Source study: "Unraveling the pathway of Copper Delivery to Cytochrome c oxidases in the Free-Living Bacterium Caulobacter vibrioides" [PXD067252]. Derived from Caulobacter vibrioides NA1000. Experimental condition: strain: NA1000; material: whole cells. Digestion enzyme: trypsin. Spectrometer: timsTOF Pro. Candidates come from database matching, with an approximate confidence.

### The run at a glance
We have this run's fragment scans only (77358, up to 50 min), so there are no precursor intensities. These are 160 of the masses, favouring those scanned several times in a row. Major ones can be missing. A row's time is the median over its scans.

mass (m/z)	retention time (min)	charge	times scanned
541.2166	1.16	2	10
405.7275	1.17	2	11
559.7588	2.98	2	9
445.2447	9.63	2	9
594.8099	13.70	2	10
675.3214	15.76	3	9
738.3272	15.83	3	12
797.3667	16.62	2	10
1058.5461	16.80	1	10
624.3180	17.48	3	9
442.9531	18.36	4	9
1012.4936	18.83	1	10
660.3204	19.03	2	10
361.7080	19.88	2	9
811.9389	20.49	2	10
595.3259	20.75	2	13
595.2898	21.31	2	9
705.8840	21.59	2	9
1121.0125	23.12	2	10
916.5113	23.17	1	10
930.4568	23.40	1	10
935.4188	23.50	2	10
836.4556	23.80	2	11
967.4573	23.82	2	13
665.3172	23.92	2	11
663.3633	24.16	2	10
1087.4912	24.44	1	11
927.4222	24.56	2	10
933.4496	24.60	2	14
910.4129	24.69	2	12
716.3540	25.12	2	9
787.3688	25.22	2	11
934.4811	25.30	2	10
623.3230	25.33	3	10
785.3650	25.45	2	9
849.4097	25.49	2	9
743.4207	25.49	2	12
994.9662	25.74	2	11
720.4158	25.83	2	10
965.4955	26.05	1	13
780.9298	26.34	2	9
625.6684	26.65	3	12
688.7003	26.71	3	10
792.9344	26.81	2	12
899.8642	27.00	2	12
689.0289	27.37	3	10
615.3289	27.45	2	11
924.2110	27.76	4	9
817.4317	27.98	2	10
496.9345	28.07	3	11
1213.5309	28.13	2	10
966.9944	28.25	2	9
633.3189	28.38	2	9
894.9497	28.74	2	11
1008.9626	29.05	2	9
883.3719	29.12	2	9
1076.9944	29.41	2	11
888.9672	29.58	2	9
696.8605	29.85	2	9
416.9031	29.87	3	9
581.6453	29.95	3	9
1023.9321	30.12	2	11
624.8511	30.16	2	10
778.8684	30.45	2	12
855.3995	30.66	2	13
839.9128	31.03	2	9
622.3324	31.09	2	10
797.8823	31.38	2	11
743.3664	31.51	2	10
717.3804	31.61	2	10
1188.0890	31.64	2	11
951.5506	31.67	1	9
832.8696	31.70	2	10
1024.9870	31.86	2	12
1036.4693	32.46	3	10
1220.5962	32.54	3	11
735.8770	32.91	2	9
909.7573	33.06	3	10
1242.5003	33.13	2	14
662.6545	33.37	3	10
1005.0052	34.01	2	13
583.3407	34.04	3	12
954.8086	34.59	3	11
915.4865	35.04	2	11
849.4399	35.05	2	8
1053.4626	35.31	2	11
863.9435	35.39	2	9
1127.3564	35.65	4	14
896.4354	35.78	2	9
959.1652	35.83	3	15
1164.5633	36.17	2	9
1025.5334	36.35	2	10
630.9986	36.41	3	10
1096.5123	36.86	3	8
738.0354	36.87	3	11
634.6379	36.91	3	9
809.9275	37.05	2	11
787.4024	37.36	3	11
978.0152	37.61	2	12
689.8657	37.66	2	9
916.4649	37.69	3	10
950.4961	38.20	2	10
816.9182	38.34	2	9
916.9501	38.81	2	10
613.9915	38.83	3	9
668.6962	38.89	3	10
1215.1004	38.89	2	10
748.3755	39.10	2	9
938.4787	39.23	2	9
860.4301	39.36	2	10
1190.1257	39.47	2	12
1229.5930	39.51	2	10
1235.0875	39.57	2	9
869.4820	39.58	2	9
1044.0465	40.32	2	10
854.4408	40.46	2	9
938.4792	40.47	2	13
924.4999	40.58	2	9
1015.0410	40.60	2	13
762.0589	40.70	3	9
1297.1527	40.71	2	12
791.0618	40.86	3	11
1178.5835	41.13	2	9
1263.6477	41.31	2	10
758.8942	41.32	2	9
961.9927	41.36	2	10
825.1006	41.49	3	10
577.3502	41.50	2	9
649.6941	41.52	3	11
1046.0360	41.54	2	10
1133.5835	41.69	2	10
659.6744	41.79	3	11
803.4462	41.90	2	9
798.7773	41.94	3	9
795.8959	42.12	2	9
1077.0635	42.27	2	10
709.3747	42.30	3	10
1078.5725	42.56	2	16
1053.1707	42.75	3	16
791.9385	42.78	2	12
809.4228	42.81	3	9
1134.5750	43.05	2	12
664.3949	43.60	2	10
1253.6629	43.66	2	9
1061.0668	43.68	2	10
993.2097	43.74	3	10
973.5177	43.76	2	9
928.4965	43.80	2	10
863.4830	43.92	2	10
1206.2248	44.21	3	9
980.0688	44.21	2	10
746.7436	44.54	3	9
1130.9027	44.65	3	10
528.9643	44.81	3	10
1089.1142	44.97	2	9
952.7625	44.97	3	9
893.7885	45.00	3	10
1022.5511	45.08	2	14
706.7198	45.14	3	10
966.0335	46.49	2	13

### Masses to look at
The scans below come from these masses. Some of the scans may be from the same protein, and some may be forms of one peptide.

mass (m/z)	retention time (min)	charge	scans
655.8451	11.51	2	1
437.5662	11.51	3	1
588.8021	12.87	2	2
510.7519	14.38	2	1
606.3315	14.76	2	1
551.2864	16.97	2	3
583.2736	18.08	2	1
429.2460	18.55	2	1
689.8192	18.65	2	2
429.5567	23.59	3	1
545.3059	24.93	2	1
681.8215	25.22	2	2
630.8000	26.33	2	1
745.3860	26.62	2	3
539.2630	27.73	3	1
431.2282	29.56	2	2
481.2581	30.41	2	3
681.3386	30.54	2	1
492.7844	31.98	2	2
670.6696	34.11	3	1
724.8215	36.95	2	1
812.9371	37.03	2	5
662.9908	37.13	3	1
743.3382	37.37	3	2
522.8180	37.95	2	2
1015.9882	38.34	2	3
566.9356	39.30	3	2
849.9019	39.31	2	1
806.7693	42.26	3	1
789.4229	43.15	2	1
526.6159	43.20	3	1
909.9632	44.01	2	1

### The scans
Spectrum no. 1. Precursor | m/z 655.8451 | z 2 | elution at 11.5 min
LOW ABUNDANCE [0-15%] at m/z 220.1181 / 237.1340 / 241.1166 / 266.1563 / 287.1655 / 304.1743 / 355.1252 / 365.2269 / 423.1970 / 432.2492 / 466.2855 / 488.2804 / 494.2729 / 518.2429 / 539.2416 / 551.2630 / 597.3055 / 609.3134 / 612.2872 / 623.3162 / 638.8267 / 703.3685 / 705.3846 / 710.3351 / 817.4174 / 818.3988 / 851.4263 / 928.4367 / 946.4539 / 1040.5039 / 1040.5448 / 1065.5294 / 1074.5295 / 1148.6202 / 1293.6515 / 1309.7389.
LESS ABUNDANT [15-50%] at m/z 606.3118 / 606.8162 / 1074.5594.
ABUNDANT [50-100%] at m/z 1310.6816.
Peptide call: VHKENQSLEAR, secure, 99%
Assignments: y4 (488.2804), y6 +QS (703.3685), y7 +N (817.4174), y8 +E (946.4539), y9 +K (1074.5594), y10 2+ +H (606.3118), b2 +VH (237.1340), b3 +K (365.2269), b4 +E (494.2729), b9 (1065.5294), y8-H2O (928.4367), y10-H2O 2+ (597.3055), p (1310.6816), y10 2+ 13C (606.8162)

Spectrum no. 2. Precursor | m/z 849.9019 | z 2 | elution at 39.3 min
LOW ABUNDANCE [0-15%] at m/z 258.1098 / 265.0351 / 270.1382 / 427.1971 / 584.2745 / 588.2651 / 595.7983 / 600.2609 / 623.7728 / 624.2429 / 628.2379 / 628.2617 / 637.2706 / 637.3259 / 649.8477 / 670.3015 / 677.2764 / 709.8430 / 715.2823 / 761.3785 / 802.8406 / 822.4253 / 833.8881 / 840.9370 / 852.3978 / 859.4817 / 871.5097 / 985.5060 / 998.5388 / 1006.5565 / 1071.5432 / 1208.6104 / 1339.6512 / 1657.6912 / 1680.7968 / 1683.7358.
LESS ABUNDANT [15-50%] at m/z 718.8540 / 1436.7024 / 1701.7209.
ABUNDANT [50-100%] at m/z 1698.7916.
Peptide call: FDPMHSTFVYDAIR, probable, 90%
Assignments: y5 (637.3259), y9 (1071.5432), y10 +H (1208.6104), y11 +M (1339.6512), y12 +P (1436.7024), y12 2+ (718.8540), b5 (628.2617), b6 +S (715.2823), y10-H2O 2+ (595.7983), y12-H2O 2+ (709.8430), a5 (600.2609), p (1698.7916)

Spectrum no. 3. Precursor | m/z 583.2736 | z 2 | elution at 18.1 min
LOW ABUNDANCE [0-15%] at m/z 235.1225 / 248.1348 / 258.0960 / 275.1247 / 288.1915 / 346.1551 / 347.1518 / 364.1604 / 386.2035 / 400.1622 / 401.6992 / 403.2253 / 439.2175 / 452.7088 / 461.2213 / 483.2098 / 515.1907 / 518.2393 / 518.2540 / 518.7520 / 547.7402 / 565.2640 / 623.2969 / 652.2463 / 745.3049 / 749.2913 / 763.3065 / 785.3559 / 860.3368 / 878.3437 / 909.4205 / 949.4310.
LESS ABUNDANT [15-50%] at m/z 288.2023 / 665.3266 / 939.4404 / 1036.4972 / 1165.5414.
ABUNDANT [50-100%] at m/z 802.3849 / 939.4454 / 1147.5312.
Peptide call: EPHHFDDLR, secure, 99%
Assignments: y2 +LR (288.2023), y3 +D (403.2253), y4 +D (518.2540), y5 +F (665.3266), y6 +H (802.3849), y6 2+ (401.6992), y7 +H (939.4454), y8 +P (1036.4972), y8 2+ (518.7520), b3 +EPH (364.1604), b6 +HFD (763.3065), b7 +D (878.3437), y3-NH3 (386.2035), y6-NH3 (785.3559), y7-H2O 2+ (461.2213), b3-H2O (346.1551), b4-H2O (483.2098), b6-H2O (745.3049), b7-H2O (860.3368), p (1165.5414), int(HH) (275.1247), int(HFD) (400.1622), int(HFDD) (515.1907)

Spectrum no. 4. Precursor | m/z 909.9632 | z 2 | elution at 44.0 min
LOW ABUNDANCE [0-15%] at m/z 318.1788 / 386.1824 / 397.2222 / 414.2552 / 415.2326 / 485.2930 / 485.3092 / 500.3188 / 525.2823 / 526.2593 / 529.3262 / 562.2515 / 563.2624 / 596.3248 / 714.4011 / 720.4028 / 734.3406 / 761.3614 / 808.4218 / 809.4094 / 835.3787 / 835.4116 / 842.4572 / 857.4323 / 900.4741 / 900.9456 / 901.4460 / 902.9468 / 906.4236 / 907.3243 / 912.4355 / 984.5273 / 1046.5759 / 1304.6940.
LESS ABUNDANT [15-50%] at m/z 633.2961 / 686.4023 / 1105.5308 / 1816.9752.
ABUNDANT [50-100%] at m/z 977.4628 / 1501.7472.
Peptide call: FGLPLWQAATTASDANR, secure, 99%
Assignments: y5 (562.2515), y6 +A (633.2961), y7 +T (734.3406), y8 +T (835.3787), y9 +A (906.4236), y10 +A (977.4628), y11 +Q (1105.5308), y14 +PLW (1501.7472), b3 +FGL (318.1788), b4 +P (415.2326), b6 +LW (714.4011), b7 +Q (842.4572), b9 +AA (984.5273), b4-H2O (397.2222), a6 (686.4023), p-H2O 2+ (900.9456), p-NH3 2+ (901.4460), int(WQA) (386.1824), int(PLWQ) (525.2823)

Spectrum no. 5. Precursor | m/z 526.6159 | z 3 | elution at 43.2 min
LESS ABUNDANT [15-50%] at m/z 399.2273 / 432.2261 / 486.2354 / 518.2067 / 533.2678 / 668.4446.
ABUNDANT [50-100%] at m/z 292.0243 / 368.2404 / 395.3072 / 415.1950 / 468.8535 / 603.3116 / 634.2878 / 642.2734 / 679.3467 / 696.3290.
Peptide call: LVLADALWYTQER, probable, 90%
Assignments: y3 +QER (432.2261), y4 +T (533.2678), y5 +Y (696.3290), y3-NH3 (415.1950), int(DALW) (486.2354)

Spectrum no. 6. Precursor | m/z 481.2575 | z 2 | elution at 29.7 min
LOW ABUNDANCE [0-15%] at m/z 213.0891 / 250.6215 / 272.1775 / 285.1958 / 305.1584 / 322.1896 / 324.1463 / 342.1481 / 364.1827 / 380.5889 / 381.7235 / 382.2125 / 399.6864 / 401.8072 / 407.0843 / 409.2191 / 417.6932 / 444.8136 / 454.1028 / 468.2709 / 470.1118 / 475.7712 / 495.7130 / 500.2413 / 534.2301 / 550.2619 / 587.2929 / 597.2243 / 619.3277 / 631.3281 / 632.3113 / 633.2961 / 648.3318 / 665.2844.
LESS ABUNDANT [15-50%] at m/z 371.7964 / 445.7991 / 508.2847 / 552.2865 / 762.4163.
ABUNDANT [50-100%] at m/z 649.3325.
Peptide call: AGALPTEFR, secure, 99%
Assignments: y2 +FR (322.1896), y4 +TE (552.2865), y5 +P (649.3325), y6 +L (762.4163), y2-NH3 (305.1584), y5-H2O (631.3281), y5-NH3 (632.3113)

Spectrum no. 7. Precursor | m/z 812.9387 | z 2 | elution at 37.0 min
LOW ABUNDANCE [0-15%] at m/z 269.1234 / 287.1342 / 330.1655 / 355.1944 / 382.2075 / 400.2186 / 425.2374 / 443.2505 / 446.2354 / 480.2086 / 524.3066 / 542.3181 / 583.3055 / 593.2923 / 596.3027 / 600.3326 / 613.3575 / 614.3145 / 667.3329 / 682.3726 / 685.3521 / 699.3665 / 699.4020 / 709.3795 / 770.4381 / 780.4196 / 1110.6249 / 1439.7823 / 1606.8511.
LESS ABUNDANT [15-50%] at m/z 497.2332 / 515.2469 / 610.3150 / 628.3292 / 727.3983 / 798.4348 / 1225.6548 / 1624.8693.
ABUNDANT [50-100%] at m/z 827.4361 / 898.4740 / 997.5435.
Peptide call: GQTLDIVAPNGLEAAR, uncertain, 50%; alternatively GQTLDLVAPNGLEAAR, uncertain, 50%
Assignments under the best match: y4 (446.2354), y8 (827.4361), y9 +A (898.4740), y10 +V (997.5435), y11 +I (1110.6249), y12 +D (1225.6548), y14 +TL (1439.7823), b3 +GQT (287.1342), b4 +L (400.2186), b5 +D (515.2469), b6 +I (628.3292), b7 +V (727.3983), b8 +A (798.4348), b3-H2O (269.1234), b4-H2O (382.2075), b5-H2O (497.2332), b6-H2O (610.3150), b8-H2O (780.4196), a6 (600.3326), a7 (699.4020), a8 (770.4381), p (1624.8693), int(TLD) (330.1655), int(TLDI) (443.2505)

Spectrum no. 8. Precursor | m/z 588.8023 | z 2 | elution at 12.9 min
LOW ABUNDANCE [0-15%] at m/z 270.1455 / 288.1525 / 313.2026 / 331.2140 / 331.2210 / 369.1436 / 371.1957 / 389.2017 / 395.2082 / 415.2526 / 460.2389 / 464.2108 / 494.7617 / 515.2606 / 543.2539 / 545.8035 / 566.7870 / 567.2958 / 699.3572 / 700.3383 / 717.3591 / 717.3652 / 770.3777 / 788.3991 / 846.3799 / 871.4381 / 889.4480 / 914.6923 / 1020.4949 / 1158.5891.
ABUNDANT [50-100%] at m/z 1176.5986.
Peptide call: STVTAPSSDRR, secure, 99%
Assignments: y2 +RR (331.2210), y6 (717.3652), y7 +A (788.3991), y8 +T (889.4480), y9 2+ +V (494.7617), b3 +STV (288.1525), b4 +T (389.2017), b5 +A (460.2389), b9 (846.3799), y6-H2O (699.3572), y6-NH3 (700.3383), y8-H2O (871.4381), b3-H2O (270.1455), b4-H2O (371.1957), p (1176.5986), int(PSSDR) (543.2539)

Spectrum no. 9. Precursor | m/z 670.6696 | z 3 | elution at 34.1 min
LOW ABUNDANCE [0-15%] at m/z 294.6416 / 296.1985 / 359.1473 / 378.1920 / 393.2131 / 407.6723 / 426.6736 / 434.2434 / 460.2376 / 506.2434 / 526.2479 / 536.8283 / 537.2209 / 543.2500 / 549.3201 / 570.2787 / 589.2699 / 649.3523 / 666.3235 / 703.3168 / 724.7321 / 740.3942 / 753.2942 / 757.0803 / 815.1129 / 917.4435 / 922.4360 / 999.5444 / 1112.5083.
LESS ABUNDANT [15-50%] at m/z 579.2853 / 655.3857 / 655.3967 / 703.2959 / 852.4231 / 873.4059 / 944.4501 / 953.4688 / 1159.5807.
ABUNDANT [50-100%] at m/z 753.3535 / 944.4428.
Peptide call: RSTNEDLGAITVSSGFAER, secure, 99%
Assignments: y5 (579.2853), y6 +S (666.3235), y7 +S (753.3535), y8 +V (852.4231), y9 +T (953.4688), b5 2+ (294.6416), b6 +D (703.2959), b8 +LG (873.4059), b9 +A (944.4428)

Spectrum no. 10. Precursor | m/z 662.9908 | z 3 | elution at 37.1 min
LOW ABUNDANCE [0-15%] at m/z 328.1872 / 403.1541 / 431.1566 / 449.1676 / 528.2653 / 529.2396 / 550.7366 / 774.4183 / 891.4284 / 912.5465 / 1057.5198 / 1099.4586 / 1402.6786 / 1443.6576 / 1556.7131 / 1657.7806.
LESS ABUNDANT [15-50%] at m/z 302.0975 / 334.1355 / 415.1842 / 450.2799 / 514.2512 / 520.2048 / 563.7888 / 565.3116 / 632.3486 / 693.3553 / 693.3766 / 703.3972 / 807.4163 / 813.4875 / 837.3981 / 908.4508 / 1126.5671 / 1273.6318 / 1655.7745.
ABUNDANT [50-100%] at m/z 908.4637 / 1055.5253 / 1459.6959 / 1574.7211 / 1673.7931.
Peptide call: EAIVDGEFAFTNQDFKR, secure, 99%
Assignments: y3 +FKR (450.2799), y4 +D (565.3116), y5 +Q (693.3766), y6 +N (807.4163), y7 +T (908.4637), y8 +F (1055.5253), y9 +A (1126.5671), y9 2+ (563.7888), y10 +F (1273.6318), y11 +E (1402.6786), y12 +G (1459.6959), y13 +D (1574.7211), y14 +V (1673.7931), y14 2+ (837.3981), b5 (528.2653), y7-NH3 (891.4284), y13-H2O (1556.7131), y14-H2O (1655.7745), int(DGE) (302.0975), int(IVD) (328.1872), int(DGEF) (449.1676)

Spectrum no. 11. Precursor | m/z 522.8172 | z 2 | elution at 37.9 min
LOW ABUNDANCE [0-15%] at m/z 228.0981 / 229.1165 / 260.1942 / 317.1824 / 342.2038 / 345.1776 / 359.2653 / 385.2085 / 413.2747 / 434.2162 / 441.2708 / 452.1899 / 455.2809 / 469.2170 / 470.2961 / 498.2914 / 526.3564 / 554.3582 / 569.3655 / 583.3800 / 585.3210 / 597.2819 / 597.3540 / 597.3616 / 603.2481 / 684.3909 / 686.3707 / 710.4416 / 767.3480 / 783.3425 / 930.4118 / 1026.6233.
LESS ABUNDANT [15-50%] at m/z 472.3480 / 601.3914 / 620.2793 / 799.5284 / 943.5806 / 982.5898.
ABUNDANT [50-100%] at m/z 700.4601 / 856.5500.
Peptide call: TSGVVELVLK, secure, 99%
Assignments: y2 +LK (260.1942), y3 +V (359.2653), y4 +L (472.3480), y5 +E (601.3914), y6 +V (700.4601), y7 +V (799.5284), y8 +G (856.5500), y9 +S (943.5806), b4 (345.1776), b7 +VEL (686.3707), y5-H2O (583.3800), b3-H2O (228.0981), a4 (317.1824), int(VE) (229.1165), int(VEL) (342.2038), int(GVVE) (385.2085), int(VVEL) (441.2708)

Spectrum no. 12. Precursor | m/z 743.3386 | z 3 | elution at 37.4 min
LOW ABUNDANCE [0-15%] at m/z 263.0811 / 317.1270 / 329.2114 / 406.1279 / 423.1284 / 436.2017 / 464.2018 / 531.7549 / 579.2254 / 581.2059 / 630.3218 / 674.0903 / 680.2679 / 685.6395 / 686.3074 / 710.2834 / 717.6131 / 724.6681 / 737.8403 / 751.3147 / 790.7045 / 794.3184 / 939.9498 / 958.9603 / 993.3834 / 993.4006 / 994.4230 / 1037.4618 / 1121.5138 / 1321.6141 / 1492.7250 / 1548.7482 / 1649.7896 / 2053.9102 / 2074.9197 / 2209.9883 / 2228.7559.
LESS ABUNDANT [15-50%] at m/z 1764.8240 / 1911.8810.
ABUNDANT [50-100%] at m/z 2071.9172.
Peptide call: GVC[Carbamidomethyl]FDTGGISIKPADGMEDMK, secure, 99%
Assignments: y6 (710.2834), y9 +PAD (993.4006), y10 +K (1121.5138), y12 +SI (1321.6141), y15 +GGI (1548.7482), y16 +T (1649.7896), y17 +D (1764.8240), y18 +F (1911.8810), y19 +C[Carbamidomethyl] (2071.9172), b3 +GVC[Carbamidomethyl] (317.1270), b4 +F (464.2018), b5 +D (579.2254), b6 +T (680.2679), b8 +GG (794.3184), b10 +IS (994.4230), y14-NH3 2+ (737.8403), y19-H2O (2053.9102), a4 (436.2017)

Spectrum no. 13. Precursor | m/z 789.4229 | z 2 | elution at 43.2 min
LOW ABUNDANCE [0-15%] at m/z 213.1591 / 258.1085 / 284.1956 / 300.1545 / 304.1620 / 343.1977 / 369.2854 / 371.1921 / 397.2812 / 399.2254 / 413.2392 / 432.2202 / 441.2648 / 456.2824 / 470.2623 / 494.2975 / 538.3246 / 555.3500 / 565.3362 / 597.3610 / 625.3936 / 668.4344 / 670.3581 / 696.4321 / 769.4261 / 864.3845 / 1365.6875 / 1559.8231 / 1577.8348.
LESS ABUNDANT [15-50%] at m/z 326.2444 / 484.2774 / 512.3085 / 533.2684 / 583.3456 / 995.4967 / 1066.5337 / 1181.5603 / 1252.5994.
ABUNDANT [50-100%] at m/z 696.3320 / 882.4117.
Same neutral mass as scan 5, at another charge and at about the same time. The peaks in common include that scan's y3, y4 and y5.
Peptide call: LVLADALWYTQER, secure, 99%
Assignments: y2 +ER (304.1620), y3 +Q (432.2202), y4 +T (533.2684), y5 +Y (696.3320), y6 +W (882.4117), y7 +L (995.4967), y8 +A (1066.5337), y9 +D (1181.5603), y10 +A (1252.5994), y11 +L (1365.6875), b2 +LV (213.1591), b3 +L (326.2444), b4 +A (397.2812), b5 +D (512.3085), b6 +A (583.3456), b7 +L (696.4321), b5-H2O (494.2975), b6-H2O (565.3362), a4 (369.2854), a6 (555.3500), a7 (668.4344), p (1577.8348), int(QE) (258.1085), int(VLA) (284.1956), int(LAD) (300.1545), int(LADA) (371.1921), int(VLAD) (399.2254)

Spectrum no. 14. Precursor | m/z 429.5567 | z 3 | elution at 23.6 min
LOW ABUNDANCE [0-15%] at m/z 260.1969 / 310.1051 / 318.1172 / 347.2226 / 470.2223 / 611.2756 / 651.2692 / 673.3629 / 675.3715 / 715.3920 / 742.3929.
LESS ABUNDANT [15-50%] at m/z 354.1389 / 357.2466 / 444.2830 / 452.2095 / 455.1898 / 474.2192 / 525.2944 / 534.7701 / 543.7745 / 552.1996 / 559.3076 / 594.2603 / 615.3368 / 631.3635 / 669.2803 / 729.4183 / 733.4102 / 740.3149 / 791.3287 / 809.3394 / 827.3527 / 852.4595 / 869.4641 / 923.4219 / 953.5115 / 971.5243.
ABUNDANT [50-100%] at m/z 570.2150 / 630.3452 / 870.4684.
Peptide call: SLDTHTDVASIK, secure, 99%
Assignments: y2 +IK (260.1969), y7 (733.4102), y8 +H (870.4684), y9 +T (971.5243), y10 2+ +D (543.7745), y6-NH3 (615.3368), y7-H2O (715.3920), y8-H2O (852.4595), y9-H2O (953.5115), y10-H2O 2+ (534.7701), int(DTH) (354.1389), int(DTHT) (455.1898)

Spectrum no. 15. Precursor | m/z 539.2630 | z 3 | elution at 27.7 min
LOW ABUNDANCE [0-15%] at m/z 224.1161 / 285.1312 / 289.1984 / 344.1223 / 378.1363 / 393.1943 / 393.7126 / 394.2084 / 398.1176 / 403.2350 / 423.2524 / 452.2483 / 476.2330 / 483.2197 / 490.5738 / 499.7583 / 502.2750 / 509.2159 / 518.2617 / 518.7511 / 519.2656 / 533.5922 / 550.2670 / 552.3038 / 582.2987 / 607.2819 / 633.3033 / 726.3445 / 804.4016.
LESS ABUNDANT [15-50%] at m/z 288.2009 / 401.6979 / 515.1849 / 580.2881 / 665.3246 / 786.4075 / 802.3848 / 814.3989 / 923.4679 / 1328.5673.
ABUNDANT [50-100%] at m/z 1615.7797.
Against scan 3, the neutral mass is about 450.23 Da heavier. Recurring here: scan 3's y2, y3, y4, y5, y6, y6 2+ and y8 2+. Moved by the same mass: that scan's b3 to 814.3989 (b6 here), b7 to 1328.5673 (b10 here).
Peptide call: FFREPHHFDDLR, secure, 99%
Assignments: y2 +LR (288.2009), y3 +D (403.2350), y4 +D (518.2617), y5 +F (665.3246), y6 +H (802.3848), y6 2+ (401.6979), y8 2+ +PH (518.7511), b4 (580.2881), b6 +PH (814.3989), b7 2+ +H (476.2330), b9 2+ +FD (607.2819), b10 +D (1328.5673), y11-NH3 2+ (726.3445), a3 (423.2524), a6 (786.4075), p-NH3 3+ (533.5922), p (1615.7797), int(HFDD) (515.1849)

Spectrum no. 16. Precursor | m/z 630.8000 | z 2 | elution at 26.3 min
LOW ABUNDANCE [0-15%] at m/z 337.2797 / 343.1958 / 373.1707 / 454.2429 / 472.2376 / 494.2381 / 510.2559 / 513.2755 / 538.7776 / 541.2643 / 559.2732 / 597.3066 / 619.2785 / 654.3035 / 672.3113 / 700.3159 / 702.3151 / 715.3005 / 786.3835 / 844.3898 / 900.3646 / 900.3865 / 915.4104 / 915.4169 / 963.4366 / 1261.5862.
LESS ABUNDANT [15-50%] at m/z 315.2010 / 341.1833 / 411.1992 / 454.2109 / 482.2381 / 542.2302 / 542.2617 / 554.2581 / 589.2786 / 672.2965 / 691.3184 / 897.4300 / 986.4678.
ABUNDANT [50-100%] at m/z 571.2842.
Peptide call: VTAAESMPGAANAA, secure, 99%
Assignments: y7 (571.2842), y8 +M (702.3151), b4 (343.1958), b5 +E (472.2376), b6 +S (559.2732), b9 +MPG (844.3898), b10 +A (915.4169), b11 +A (986.4678), y7-NH3 (554.2581), y10-H2O (900.3865), b6-H2O (541.2643), b7-H2O (672.2965), b10-H2O (897.4300), a4 (315.2010), int(TAAE) (373.1707), int(PGAAN) (411.1992), int(PGAANA) (482.2381)

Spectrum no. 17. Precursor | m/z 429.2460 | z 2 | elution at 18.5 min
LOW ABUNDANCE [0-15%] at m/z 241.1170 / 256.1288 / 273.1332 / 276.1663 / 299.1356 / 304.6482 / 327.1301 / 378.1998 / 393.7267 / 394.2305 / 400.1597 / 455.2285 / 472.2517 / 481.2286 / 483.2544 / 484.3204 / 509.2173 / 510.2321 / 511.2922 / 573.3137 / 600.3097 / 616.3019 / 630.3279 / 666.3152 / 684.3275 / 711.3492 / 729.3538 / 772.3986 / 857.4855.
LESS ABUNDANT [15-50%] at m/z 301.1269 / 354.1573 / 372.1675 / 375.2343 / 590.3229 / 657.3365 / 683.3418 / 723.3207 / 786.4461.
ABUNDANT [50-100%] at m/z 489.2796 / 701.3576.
Peptide call: ALT[Dehydrated]TNVTR, probable, 85%
Assignments: y2 +TR (276.1663), y3 +V (375.2343), y4 +N (489.2796), y5 +T (590.3229), y7 +LT[Dehydrated] (786.4461), y7 2+ (393.7267), b5 (483.2544), y4-NH3 (472.2517), p (857.4855), int(T[Dehydrated]TN) (299.1356)

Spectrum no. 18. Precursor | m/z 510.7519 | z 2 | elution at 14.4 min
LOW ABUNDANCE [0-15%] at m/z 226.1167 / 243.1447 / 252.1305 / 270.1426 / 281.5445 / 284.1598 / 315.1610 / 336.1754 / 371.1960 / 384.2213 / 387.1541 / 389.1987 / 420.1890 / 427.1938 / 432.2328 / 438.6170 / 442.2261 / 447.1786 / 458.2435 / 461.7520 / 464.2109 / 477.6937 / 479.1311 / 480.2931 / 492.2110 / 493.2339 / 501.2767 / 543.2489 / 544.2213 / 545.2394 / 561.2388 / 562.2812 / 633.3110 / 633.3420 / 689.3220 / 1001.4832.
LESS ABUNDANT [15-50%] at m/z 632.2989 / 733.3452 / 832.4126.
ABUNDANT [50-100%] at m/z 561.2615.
Against scan 8, the neutral mass is about 156.10 Da lighter. Recurring here: that scan's b4. Shifted by that mass: that scan's y6 to 561.2615 (y5 here), y7 to 632.2989 (y6 here), y8 to 733.3452 (y7 here).
Peptide call: STVTAPSSDR, secure, 99%
Assignments: y4 (464.2109), y5 +P (561.2615), y6 +A (632.2989), y7 +T (733.3452), y8 +V (832.4126), b4 (389.1987), y4-NH3 (447.1786), y5-H2O (543.2489), b3-H2O (270.1426), b4-H2O (371.1960), b5-H2O (442.2261)

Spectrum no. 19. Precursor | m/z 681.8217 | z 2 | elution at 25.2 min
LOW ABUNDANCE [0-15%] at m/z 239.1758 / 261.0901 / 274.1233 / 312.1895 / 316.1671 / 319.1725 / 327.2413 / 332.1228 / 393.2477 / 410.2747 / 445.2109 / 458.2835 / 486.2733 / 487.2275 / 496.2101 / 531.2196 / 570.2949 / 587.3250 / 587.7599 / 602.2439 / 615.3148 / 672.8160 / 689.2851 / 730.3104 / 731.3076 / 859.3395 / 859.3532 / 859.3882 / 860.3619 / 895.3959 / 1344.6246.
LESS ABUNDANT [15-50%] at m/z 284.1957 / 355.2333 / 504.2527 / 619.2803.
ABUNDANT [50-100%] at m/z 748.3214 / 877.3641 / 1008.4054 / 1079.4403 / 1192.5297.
Peptide call: AVLAMEEDGQSGR, secure, 99%
Assignments: y3 +SGR (319.1725), y5 +GQ (504.2527), y6 +D (619.2803), y7 +E (748.3214), y8 +E (877.3641), y9 +M (1008.4054), y10 +A (1079.4403), y11 +L (1192.5297), b3 +AVL (284.1957), b4 +A (355.2333), b5 +M (486.2733), b6 +E (615.3148), b8 +ED (859.3882), y5-NH3 (487.2275), y7-H2O (730.3104), y8-H2O (859.3532), y10-H2O 2+ (531.2196), y11-H2O 2+ (587.7599), a4 (327.2413), a6 (587.3250), p-H2O 2+ (672.8160), int(ME) (261.0901), int(LAM) (316.1671), int(LAME) (445.2109)

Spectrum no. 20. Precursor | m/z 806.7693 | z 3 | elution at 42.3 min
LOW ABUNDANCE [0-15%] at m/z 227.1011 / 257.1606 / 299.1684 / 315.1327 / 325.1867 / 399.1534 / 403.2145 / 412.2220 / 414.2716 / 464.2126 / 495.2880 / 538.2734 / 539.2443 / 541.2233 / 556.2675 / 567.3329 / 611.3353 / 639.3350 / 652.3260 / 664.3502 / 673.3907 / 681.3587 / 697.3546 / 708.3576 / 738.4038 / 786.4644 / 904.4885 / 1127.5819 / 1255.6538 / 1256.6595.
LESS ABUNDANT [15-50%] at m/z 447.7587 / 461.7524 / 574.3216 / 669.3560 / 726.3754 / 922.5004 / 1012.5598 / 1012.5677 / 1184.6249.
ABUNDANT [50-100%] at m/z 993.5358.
Peptide call: QGLEAGIGPVAVAAGDPEIVEAVQK, secure, 99%
Assignments: y5 (574.3216), y6 +V (673.3907), y7 +I (786.4644), y9 +PE (1012.5677), y10 +D (1127.5819), y11 +G (1184.6249), y12 +A (1255.6538), b3 +QGL (299.1684), b6 +EAG (556.2675), b7 +I (669.3560), b8 +G (726.3754), b10 +PV (922.5004), b11 +A (993.5358), y2-H2O (257.1606), b6-NH3 (539.2443), b7-NH3 (652.3260), b8-H2O (708.3576), b10-H2O (904.4885), int(PE) (227.1011), int(GIGP) (325.1867), int(GDPE) (399.1534), int(PEIVEA) (639.3350)

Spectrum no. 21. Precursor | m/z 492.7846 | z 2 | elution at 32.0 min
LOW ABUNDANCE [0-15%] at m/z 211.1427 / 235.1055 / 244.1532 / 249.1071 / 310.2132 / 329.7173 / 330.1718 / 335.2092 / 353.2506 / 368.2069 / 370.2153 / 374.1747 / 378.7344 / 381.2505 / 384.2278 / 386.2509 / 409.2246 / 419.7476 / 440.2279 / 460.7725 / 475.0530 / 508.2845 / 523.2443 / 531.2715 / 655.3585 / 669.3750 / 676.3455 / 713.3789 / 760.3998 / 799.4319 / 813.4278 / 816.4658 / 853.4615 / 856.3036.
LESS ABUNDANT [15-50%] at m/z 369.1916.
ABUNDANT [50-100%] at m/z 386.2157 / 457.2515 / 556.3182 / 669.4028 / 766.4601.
Peptide call: FAPLVAPGGR, secure, 99%
Assignments: y4 (386.2157), y5 +A (457.2515), y6 +V (556.3182), y7 +L (669.4028), y7 2+ (335.2092), y8 +P (766.4601), y4-H2O (368.2069), y4-NH3 (369.1916), y5-NH3 (440.2279), int(PL) (211.1427), int(PLV) (310.2132), int(APLV) (381.2505)

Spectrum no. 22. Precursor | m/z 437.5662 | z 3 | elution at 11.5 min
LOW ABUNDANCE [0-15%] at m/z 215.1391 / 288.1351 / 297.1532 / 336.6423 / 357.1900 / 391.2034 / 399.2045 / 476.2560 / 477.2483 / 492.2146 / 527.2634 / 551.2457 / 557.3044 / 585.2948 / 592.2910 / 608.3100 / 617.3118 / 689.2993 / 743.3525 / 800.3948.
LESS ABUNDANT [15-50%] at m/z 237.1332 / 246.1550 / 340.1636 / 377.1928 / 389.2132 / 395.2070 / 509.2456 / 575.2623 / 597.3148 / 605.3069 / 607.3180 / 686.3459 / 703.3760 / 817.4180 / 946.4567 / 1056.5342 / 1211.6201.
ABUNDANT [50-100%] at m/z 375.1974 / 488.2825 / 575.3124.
The same neutral mass as scan 1, at another charge and at about the same time. The peaks in common include scan 1's b2, y4, y6, y7 and y8.
Peptide call: VHKENQSLEAR, secure, 99%
Assignments: y2 +AR (246.1550), y3 +E (375.1974), y4 +L (488.2825), y5 +S (575.3124), y6 +Q (703.3760), y7 +N (817.4180), y8 +E (946.4567), y10 +HK (1211.6201), b2 +VH (237.1332), b5 +KEN (608.3100), y3-H2O (357.1900), y5-H2O (557.3044), y6-NH3 (686.3459), y7-NH3 (800.3948), y9-H2O (1056.5342), b4-H2O (476.2560), b4-NH3 (477.2483), int(HKEN) (509.2456)

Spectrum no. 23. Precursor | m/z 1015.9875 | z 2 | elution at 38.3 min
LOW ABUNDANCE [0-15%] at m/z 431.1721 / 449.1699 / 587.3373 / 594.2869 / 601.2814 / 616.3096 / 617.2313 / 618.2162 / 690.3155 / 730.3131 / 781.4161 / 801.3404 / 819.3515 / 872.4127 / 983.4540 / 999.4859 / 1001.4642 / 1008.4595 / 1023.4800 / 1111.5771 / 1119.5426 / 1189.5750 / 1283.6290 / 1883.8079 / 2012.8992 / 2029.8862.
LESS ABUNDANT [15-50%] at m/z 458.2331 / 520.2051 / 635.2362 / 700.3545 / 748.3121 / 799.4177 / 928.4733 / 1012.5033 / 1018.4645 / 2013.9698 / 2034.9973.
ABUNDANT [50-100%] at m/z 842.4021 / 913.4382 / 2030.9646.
Peptide call: EFGDADIATVVAPEASPADR, secure, 99%
Assignments: y4 (458.2331), y6 +AS (616.3096), y8 +PE (842.4021), y9 +A (913.4382), y10 +V (1012.5033), y11 +V (1111.5771), b4 (449.1699), b5 +A (520.2051), b6 +D (635.2362), b7 +I (748.3121), b8 +A (819.3515), b12 (1189.5750), b6-H2O (617.2313), b7-H2O (730.3131), b8-H2O (801.3404), b10-H2O (1001.4642), p (2030.9646)

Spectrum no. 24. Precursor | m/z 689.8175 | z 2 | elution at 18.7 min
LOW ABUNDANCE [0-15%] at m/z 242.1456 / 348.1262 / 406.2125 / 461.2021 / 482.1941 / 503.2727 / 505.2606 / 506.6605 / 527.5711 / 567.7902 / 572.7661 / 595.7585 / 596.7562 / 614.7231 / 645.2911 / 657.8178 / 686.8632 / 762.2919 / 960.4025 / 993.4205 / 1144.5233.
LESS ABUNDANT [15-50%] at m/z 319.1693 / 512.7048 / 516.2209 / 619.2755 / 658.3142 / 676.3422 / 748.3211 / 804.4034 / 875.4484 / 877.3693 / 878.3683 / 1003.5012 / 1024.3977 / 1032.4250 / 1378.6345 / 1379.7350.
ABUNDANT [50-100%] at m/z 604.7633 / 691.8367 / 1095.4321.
Against scan 19, this peptide measures about 15.99 Da heavier. Shared peaks include that scan's y3, y6, y7 and y8. Moved by the same mass: that scan's y9 to 1024.3977, y10 to 1095.4321.
Peptide call: AVLAM[Oxidation]EEDGQSGR, secure, 99%
Assignments: y3 +SGR (319.1693), y6 +DGQ (619.2755), y7 +E (748.3211), y8 +E (877.3693), y9 +M[Oxidation] (1024.3977), y9 2+ (512.7048), y10 +A (1095.4321), y11 2+ +L (604.7633), y9-CH4SO (960.4025), y11-CH4SO (1144.5233), y11-CH4SO 2+ (572.7661), y11-H2O 2+ (595.7585), y12-H2O 2+ (645.2911), p-CH4SO 2+ (657.8178), int(LAM[Oxidation]E) (461.2021)

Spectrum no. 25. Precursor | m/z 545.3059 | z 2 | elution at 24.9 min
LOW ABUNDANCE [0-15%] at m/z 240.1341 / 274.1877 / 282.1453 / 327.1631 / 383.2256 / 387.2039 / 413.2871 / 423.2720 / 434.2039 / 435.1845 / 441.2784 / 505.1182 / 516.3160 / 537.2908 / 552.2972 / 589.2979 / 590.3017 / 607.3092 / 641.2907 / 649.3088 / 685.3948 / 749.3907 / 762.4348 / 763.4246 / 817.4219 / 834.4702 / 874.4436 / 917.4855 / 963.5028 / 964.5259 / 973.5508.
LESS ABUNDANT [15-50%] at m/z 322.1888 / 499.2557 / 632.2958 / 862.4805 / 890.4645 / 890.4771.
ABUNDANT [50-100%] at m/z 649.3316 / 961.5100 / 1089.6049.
Peptide call: KAGALPTEFR, probable, 90%
Assignments: y2 +FR (322.1888), y5 +PTE (649.3316), y8 +GAL (890.4771), y9 +A (961.5100), b5 (441.2784), y3-NH3 (434.2039), y5-NH3 (632.2958), b3-NH3 (240.1341), b5-H2O (423.2720), a5 (413.2871), p (1089.6049)

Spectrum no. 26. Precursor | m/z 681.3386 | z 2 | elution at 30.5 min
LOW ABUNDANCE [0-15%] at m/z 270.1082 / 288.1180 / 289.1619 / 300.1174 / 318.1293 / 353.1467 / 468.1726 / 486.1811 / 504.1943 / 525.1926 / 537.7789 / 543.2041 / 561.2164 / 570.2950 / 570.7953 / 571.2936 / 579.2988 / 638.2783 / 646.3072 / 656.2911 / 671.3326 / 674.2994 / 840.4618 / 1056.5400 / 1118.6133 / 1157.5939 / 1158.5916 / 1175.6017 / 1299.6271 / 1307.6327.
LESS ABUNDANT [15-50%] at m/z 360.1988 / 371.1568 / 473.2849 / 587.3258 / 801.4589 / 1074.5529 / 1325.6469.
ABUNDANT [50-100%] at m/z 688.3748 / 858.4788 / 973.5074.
Peptide call: DATTDGLTNLANR, secure, 99%
Assignments: y2 +NR (289.1619), y3 +A (360.1988), y4 +L (473.2849), y5 +N (587.3258), y6 +T (688.3748), y7 +L (801.4589), y8 +G (858.4788), y9 +D (973.5074), y10 +T (1074.5529), y10 2+ (537.7789), y11 +T (1175.6017), b3 +DAT (288.1180), b5 +TD (504.1943), b6 +G (561.2164), b7 +L (674.2994), y5-NH3 (570.2950), y8-H2O (840.4618), y10-H2O (1056.5400), y11-H2O (1157.5939), y11-H2O 2+ (579.2988), b3-H2O (270.1082), b4-H2O (371.1568), b5-H2O (486.1811), b6-H2O (543.2041), b7-H2O (656.2911), a7 (646.3072), int(TTD-H2O) (300.1174), int(TTD) (318.1293), y11-H2O 13C (1158.5916)

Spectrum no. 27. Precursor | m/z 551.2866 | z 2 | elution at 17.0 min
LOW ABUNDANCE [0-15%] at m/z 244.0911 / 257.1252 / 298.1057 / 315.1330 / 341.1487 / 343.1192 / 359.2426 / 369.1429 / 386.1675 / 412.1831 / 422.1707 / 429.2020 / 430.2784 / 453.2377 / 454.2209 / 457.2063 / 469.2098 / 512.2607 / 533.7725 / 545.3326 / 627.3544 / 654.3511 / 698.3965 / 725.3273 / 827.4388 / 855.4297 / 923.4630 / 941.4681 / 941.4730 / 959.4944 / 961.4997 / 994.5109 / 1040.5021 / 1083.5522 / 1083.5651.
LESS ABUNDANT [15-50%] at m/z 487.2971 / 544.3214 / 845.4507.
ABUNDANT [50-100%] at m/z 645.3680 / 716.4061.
Peptide call: AANEATGGALAR, secure, 99%
Assignments: y3 +LAR (359.2426), y4 +A (430.2784), y5 +G (487.2971), y6 +G (544.3214), y7 +T (645.3680), y8 +A (716.4061), y9 +E (845.4507), y10 +N (959.4944), b3 +AAN (257.1252), b4 +E (386.1675), b5 +A (457.2063), y7-H2O (627.3544), y8-H2O (698.3965), y9-H2O (827.4388), b4-NH3 (369.1429), b9-H2O (725.3273), int(NE) (244.0911), int(ANE) (315.1330)

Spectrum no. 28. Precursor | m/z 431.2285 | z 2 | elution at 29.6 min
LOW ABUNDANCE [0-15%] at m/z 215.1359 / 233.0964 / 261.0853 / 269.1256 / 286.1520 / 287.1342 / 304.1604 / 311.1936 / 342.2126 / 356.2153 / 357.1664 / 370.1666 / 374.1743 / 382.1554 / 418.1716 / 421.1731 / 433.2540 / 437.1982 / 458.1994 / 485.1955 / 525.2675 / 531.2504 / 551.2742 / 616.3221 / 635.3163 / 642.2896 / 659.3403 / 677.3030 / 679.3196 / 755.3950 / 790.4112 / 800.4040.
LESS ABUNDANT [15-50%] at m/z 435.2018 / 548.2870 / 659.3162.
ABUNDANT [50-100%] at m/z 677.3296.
Peptide call: ALELMER, secure, 99%
Assignments: y2 +ER (304.1604), y3 +M (435.2018), y4 +L (548.2870), y5 +E (677.3296), y6 +L (790.4112), y2-H2O (286.1520), y2-NH3 (287.1342), y3-NH3 (418.1716), y5-H2O (659.3162), int(LEL) (356.2153), int(ELM) (374.1743)

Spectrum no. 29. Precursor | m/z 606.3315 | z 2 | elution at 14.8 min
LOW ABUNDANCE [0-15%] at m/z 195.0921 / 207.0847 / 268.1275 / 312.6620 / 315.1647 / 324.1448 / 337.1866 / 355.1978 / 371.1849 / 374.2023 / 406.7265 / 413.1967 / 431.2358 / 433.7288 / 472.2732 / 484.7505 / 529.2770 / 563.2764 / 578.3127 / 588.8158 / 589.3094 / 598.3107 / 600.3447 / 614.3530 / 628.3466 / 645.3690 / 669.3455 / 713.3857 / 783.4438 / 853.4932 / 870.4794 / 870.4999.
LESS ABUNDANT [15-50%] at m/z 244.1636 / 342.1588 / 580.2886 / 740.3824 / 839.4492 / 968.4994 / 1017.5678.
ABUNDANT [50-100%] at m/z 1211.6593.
Peptide call: unassigned

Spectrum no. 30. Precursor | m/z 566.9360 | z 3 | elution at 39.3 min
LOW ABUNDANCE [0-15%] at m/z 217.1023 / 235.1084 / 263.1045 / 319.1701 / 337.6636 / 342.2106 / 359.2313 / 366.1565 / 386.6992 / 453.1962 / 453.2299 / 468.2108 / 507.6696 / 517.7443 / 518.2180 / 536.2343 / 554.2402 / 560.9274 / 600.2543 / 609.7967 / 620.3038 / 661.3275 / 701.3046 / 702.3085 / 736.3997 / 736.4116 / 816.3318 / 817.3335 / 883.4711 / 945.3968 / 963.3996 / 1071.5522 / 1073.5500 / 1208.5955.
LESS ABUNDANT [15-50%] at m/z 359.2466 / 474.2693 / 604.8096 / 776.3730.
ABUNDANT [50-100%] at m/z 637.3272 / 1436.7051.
The same neutral mass as scan 2, in a different charge state and at about the same time. The peaks in common include scan 2's y5, y9, y10 and y12.
Peptide call: FDPMHSTFVYDAIR, secure, 99%
Assignments: y3 +AIR (359.2466), y4 +D (474.2693), y5 +Y (637.3272), y5 2+ (319.1701), y6 +V (736.3997), y7 +F (883.4711), y9 +ST (1071.5522), y10 +H (1208.5955), y10 2+ (604.8096), y12 +PM (1436.7051), y13 2+ +D (776.3730), b2 +FD (263.1045), b7 (816.3318), b8 +F (963.3996), y3-NH3 (342.2106), y5-NH3 (620.3038), y11-H2O 2+ (661.3275), b8-H2O (945.3968), a2 (235.1084), p-H2O 3+ (560.9274), int(PMHS) (453.1962), int(PMHST) (554.2402), b7 13C (817.3335)

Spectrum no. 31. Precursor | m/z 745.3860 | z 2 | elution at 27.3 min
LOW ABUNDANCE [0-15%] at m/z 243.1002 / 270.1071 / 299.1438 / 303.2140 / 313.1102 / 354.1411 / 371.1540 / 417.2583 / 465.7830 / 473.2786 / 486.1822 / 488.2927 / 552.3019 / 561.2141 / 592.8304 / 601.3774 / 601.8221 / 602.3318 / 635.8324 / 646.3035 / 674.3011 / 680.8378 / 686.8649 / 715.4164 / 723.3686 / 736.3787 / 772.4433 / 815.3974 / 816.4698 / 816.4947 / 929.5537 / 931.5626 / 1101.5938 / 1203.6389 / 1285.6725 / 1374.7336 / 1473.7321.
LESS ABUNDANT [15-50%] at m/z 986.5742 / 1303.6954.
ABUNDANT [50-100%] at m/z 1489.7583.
Relative to scan 26, the neutral mass is about 128.09 Da heavier. Recurring here: that scan's b6 and b7. Moved by the same mass: that scan's y2 to 417.2583 (y3 here), y3 to 488.2927 (y4 here), y4 to 601.3774 (y5 here), y5 to 715.4164 (y6 here), y6 to 816.4698 (y7 here).
Peptide call: DATTDGLTNLANRK, secure, 99%
Assignments: y2 +RK (303.2140), y3 +N (417.2583), y4 +A (488.2927), y5 +L (601.3774), y6 +N (715.4164), y7 +T (816.4698), y8 +L (929.5537), y9 +G (986.5742), y10 +D (1101.5938), y11 2+ +T (601.8221), y12 +T (1303.6954), y13 +A (1374.7336), b6 (561.2141), b7 +L (674.3011), y12-H2O (1285.6725), b3-H2O (270.1071), b4-H2O (371.1540), b5-H2O (486.1822), a7 (646.3035), p-H2O 2+ (736.3787), p (1489.7583)

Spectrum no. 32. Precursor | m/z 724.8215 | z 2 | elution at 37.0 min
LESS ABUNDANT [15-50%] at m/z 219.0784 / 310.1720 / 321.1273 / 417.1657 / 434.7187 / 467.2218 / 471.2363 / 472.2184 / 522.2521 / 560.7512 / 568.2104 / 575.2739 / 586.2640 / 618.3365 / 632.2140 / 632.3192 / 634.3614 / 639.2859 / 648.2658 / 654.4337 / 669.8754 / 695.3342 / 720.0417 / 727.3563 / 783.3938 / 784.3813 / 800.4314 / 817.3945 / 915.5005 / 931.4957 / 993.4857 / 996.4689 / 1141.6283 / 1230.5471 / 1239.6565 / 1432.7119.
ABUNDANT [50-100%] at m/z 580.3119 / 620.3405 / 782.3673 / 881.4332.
Peptide call: MSSFDVSDYREI, secure, 99%
Assignments: y4 (580.3119), y5 +D (695.3342), y6 +S (782.3673), y7 +V (881.4332), y8 +D (996.4689), y10 +SF (1230.5471), b2 +MS (219.0784), b5 +SFD (568.2104)

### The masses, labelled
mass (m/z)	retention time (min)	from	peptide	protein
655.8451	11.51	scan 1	VHKENQSLEAR	dgcB
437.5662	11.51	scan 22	VHKENQSLEAR	dgcB
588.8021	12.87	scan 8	STVTAPSSDRR	Chemotaxis protein methyltransferase (A0A0H3C6W0)
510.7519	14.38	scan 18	STVTAPSSDR	Chemotaxis protein methyltransferase (A0A0H3C6W0)
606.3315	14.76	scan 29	not assigned	-
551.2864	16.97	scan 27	AANEATGGALAR	pepA
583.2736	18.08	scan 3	EPHHFDDLR	Chemotaxis protein methyltransferase (A0A0H3C6W0)
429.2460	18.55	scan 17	ALT[Dehydrated]TNVTR	Chemotaxis protein methyltransferase (A0A0H3C6W0)
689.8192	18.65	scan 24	AVLAM[Oxidation]EEDGQSGR	3-deoxy-manno-octulosonate cytidylyltransferase (A0A0H3CB80)
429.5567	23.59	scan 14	SLDTHTDVASIK	dgcB
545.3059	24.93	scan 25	KAGALPTEFR	DUF2272 domain-containing protein (A0A0H3CA37)
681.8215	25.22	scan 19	AVLAMEEDGQSGR	3-deoxy-manno-octulosonate cytidylyltransferase (A0A0H3CB80)
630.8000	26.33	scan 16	VTAAESMPGAANAA	dgcB
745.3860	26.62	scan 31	DATTDGLTNLANRK	dgcB
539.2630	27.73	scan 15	FFREPHHFDDLR	Chemotaxis protein methyltransferase (A0A0H3C6W0)
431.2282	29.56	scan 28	ALELMER	dgcB
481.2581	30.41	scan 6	AGALPTEFR	DUF2272 domain-containing protein (A0A0H3CA37)
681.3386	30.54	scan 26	DATTDGLTNLANR	dgcB
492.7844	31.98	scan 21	FAPLVAPGGR	Chemotaxis protein methyltransferase (A0A0H3C6W0)
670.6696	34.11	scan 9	RSTNEDLGAITVSSGFAER	dgcB
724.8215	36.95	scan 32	MSSFDVSDYREI	Antibiotic biosynthesis monooxygenase family protein (A0A0H3C5D2)
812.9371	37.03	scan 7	GQTLDIVAPNGLEAAR (I or L uncertain)	pepA
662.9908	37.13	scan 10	EAIVDGEFAFTNQDFKR	Chemotaxis protein methyltransferase (A0A0H3C6W0)
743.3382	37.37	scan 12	GVC[Carbamidomethyl]FDTGGISIKPADGMEDMK	pepA
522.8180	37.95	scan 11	TSGVVELVLK	pepA
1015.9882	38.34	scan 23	EFGDADIATVVAPEASPADR	3-deoxy-manno-octulosonate cytidylyltransferase (A0A0H3CB80)
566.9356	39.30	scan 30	FDPMHSTFVYDAIR	DUF2272 domain-containing protein (A0A0H3CA37)
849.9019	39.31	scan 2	FDPMHSTFVYDAIR	DUF2272 domain-containing protein (A0A0H3CA37)
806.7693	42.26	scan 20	QGLEAGIGPVAVAAGDPEIVEAVQK	3-deoxy-manno-octulosonate cytidylyltransferase (A0A0H3CB80)
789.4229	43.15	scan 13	LVLADALWYTQER	pepA
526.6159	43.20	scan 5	LVLADALWYTQER	pepA
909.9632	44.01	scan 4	FGLPLWQAATTASDANR	Glutamate-1-semialdehyde 2,1-aminomutase (A0A0H3CCT4)

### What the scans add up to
- Scans 1, 9, 14, 16, 22, 26, 28 and 31: 7 peptides of diguanylate cyclase (dgcB, A0A0H3CAN8). These scans cover residues 20-26, 124-135, 148-158, 179-192, 294-312 and 340-353 of its 353 residues.
- Scans 2, 6, 25 and 30: 3 peptides of DUF2272 domain-containing protein (CCNA_02831, A0A0H3CA37). These scans cover residues 62-85 of its 185 residues.
- Scans 3, 8, 10, 15, 17, 18 and 21: 7 peptides of Chemotaxis protein methyltransferase (CCNA_00444, A0A0H3C6W0). These scans cover residues 2-29, 88-107 and 255-264 of its 293 residues.
- Scans 5, 7, 11, 12, 13 and 27: 5 peptides of Probable cytosol aminopeptidase (pepA, Q9A7M9). These scans cover residues 34-45, 57-72, 102-111, 259-279 and 345-357 of its 493 residues.
- Scans 19, 20, 23 and 24: 3 peptides of 3-deoxy-manno-octulosonate cytidylyltransferase (CCNA_03029, A0A0H3CB80). These scans cover residues 36-60, 119-138 and 146-158 of its 245 residues.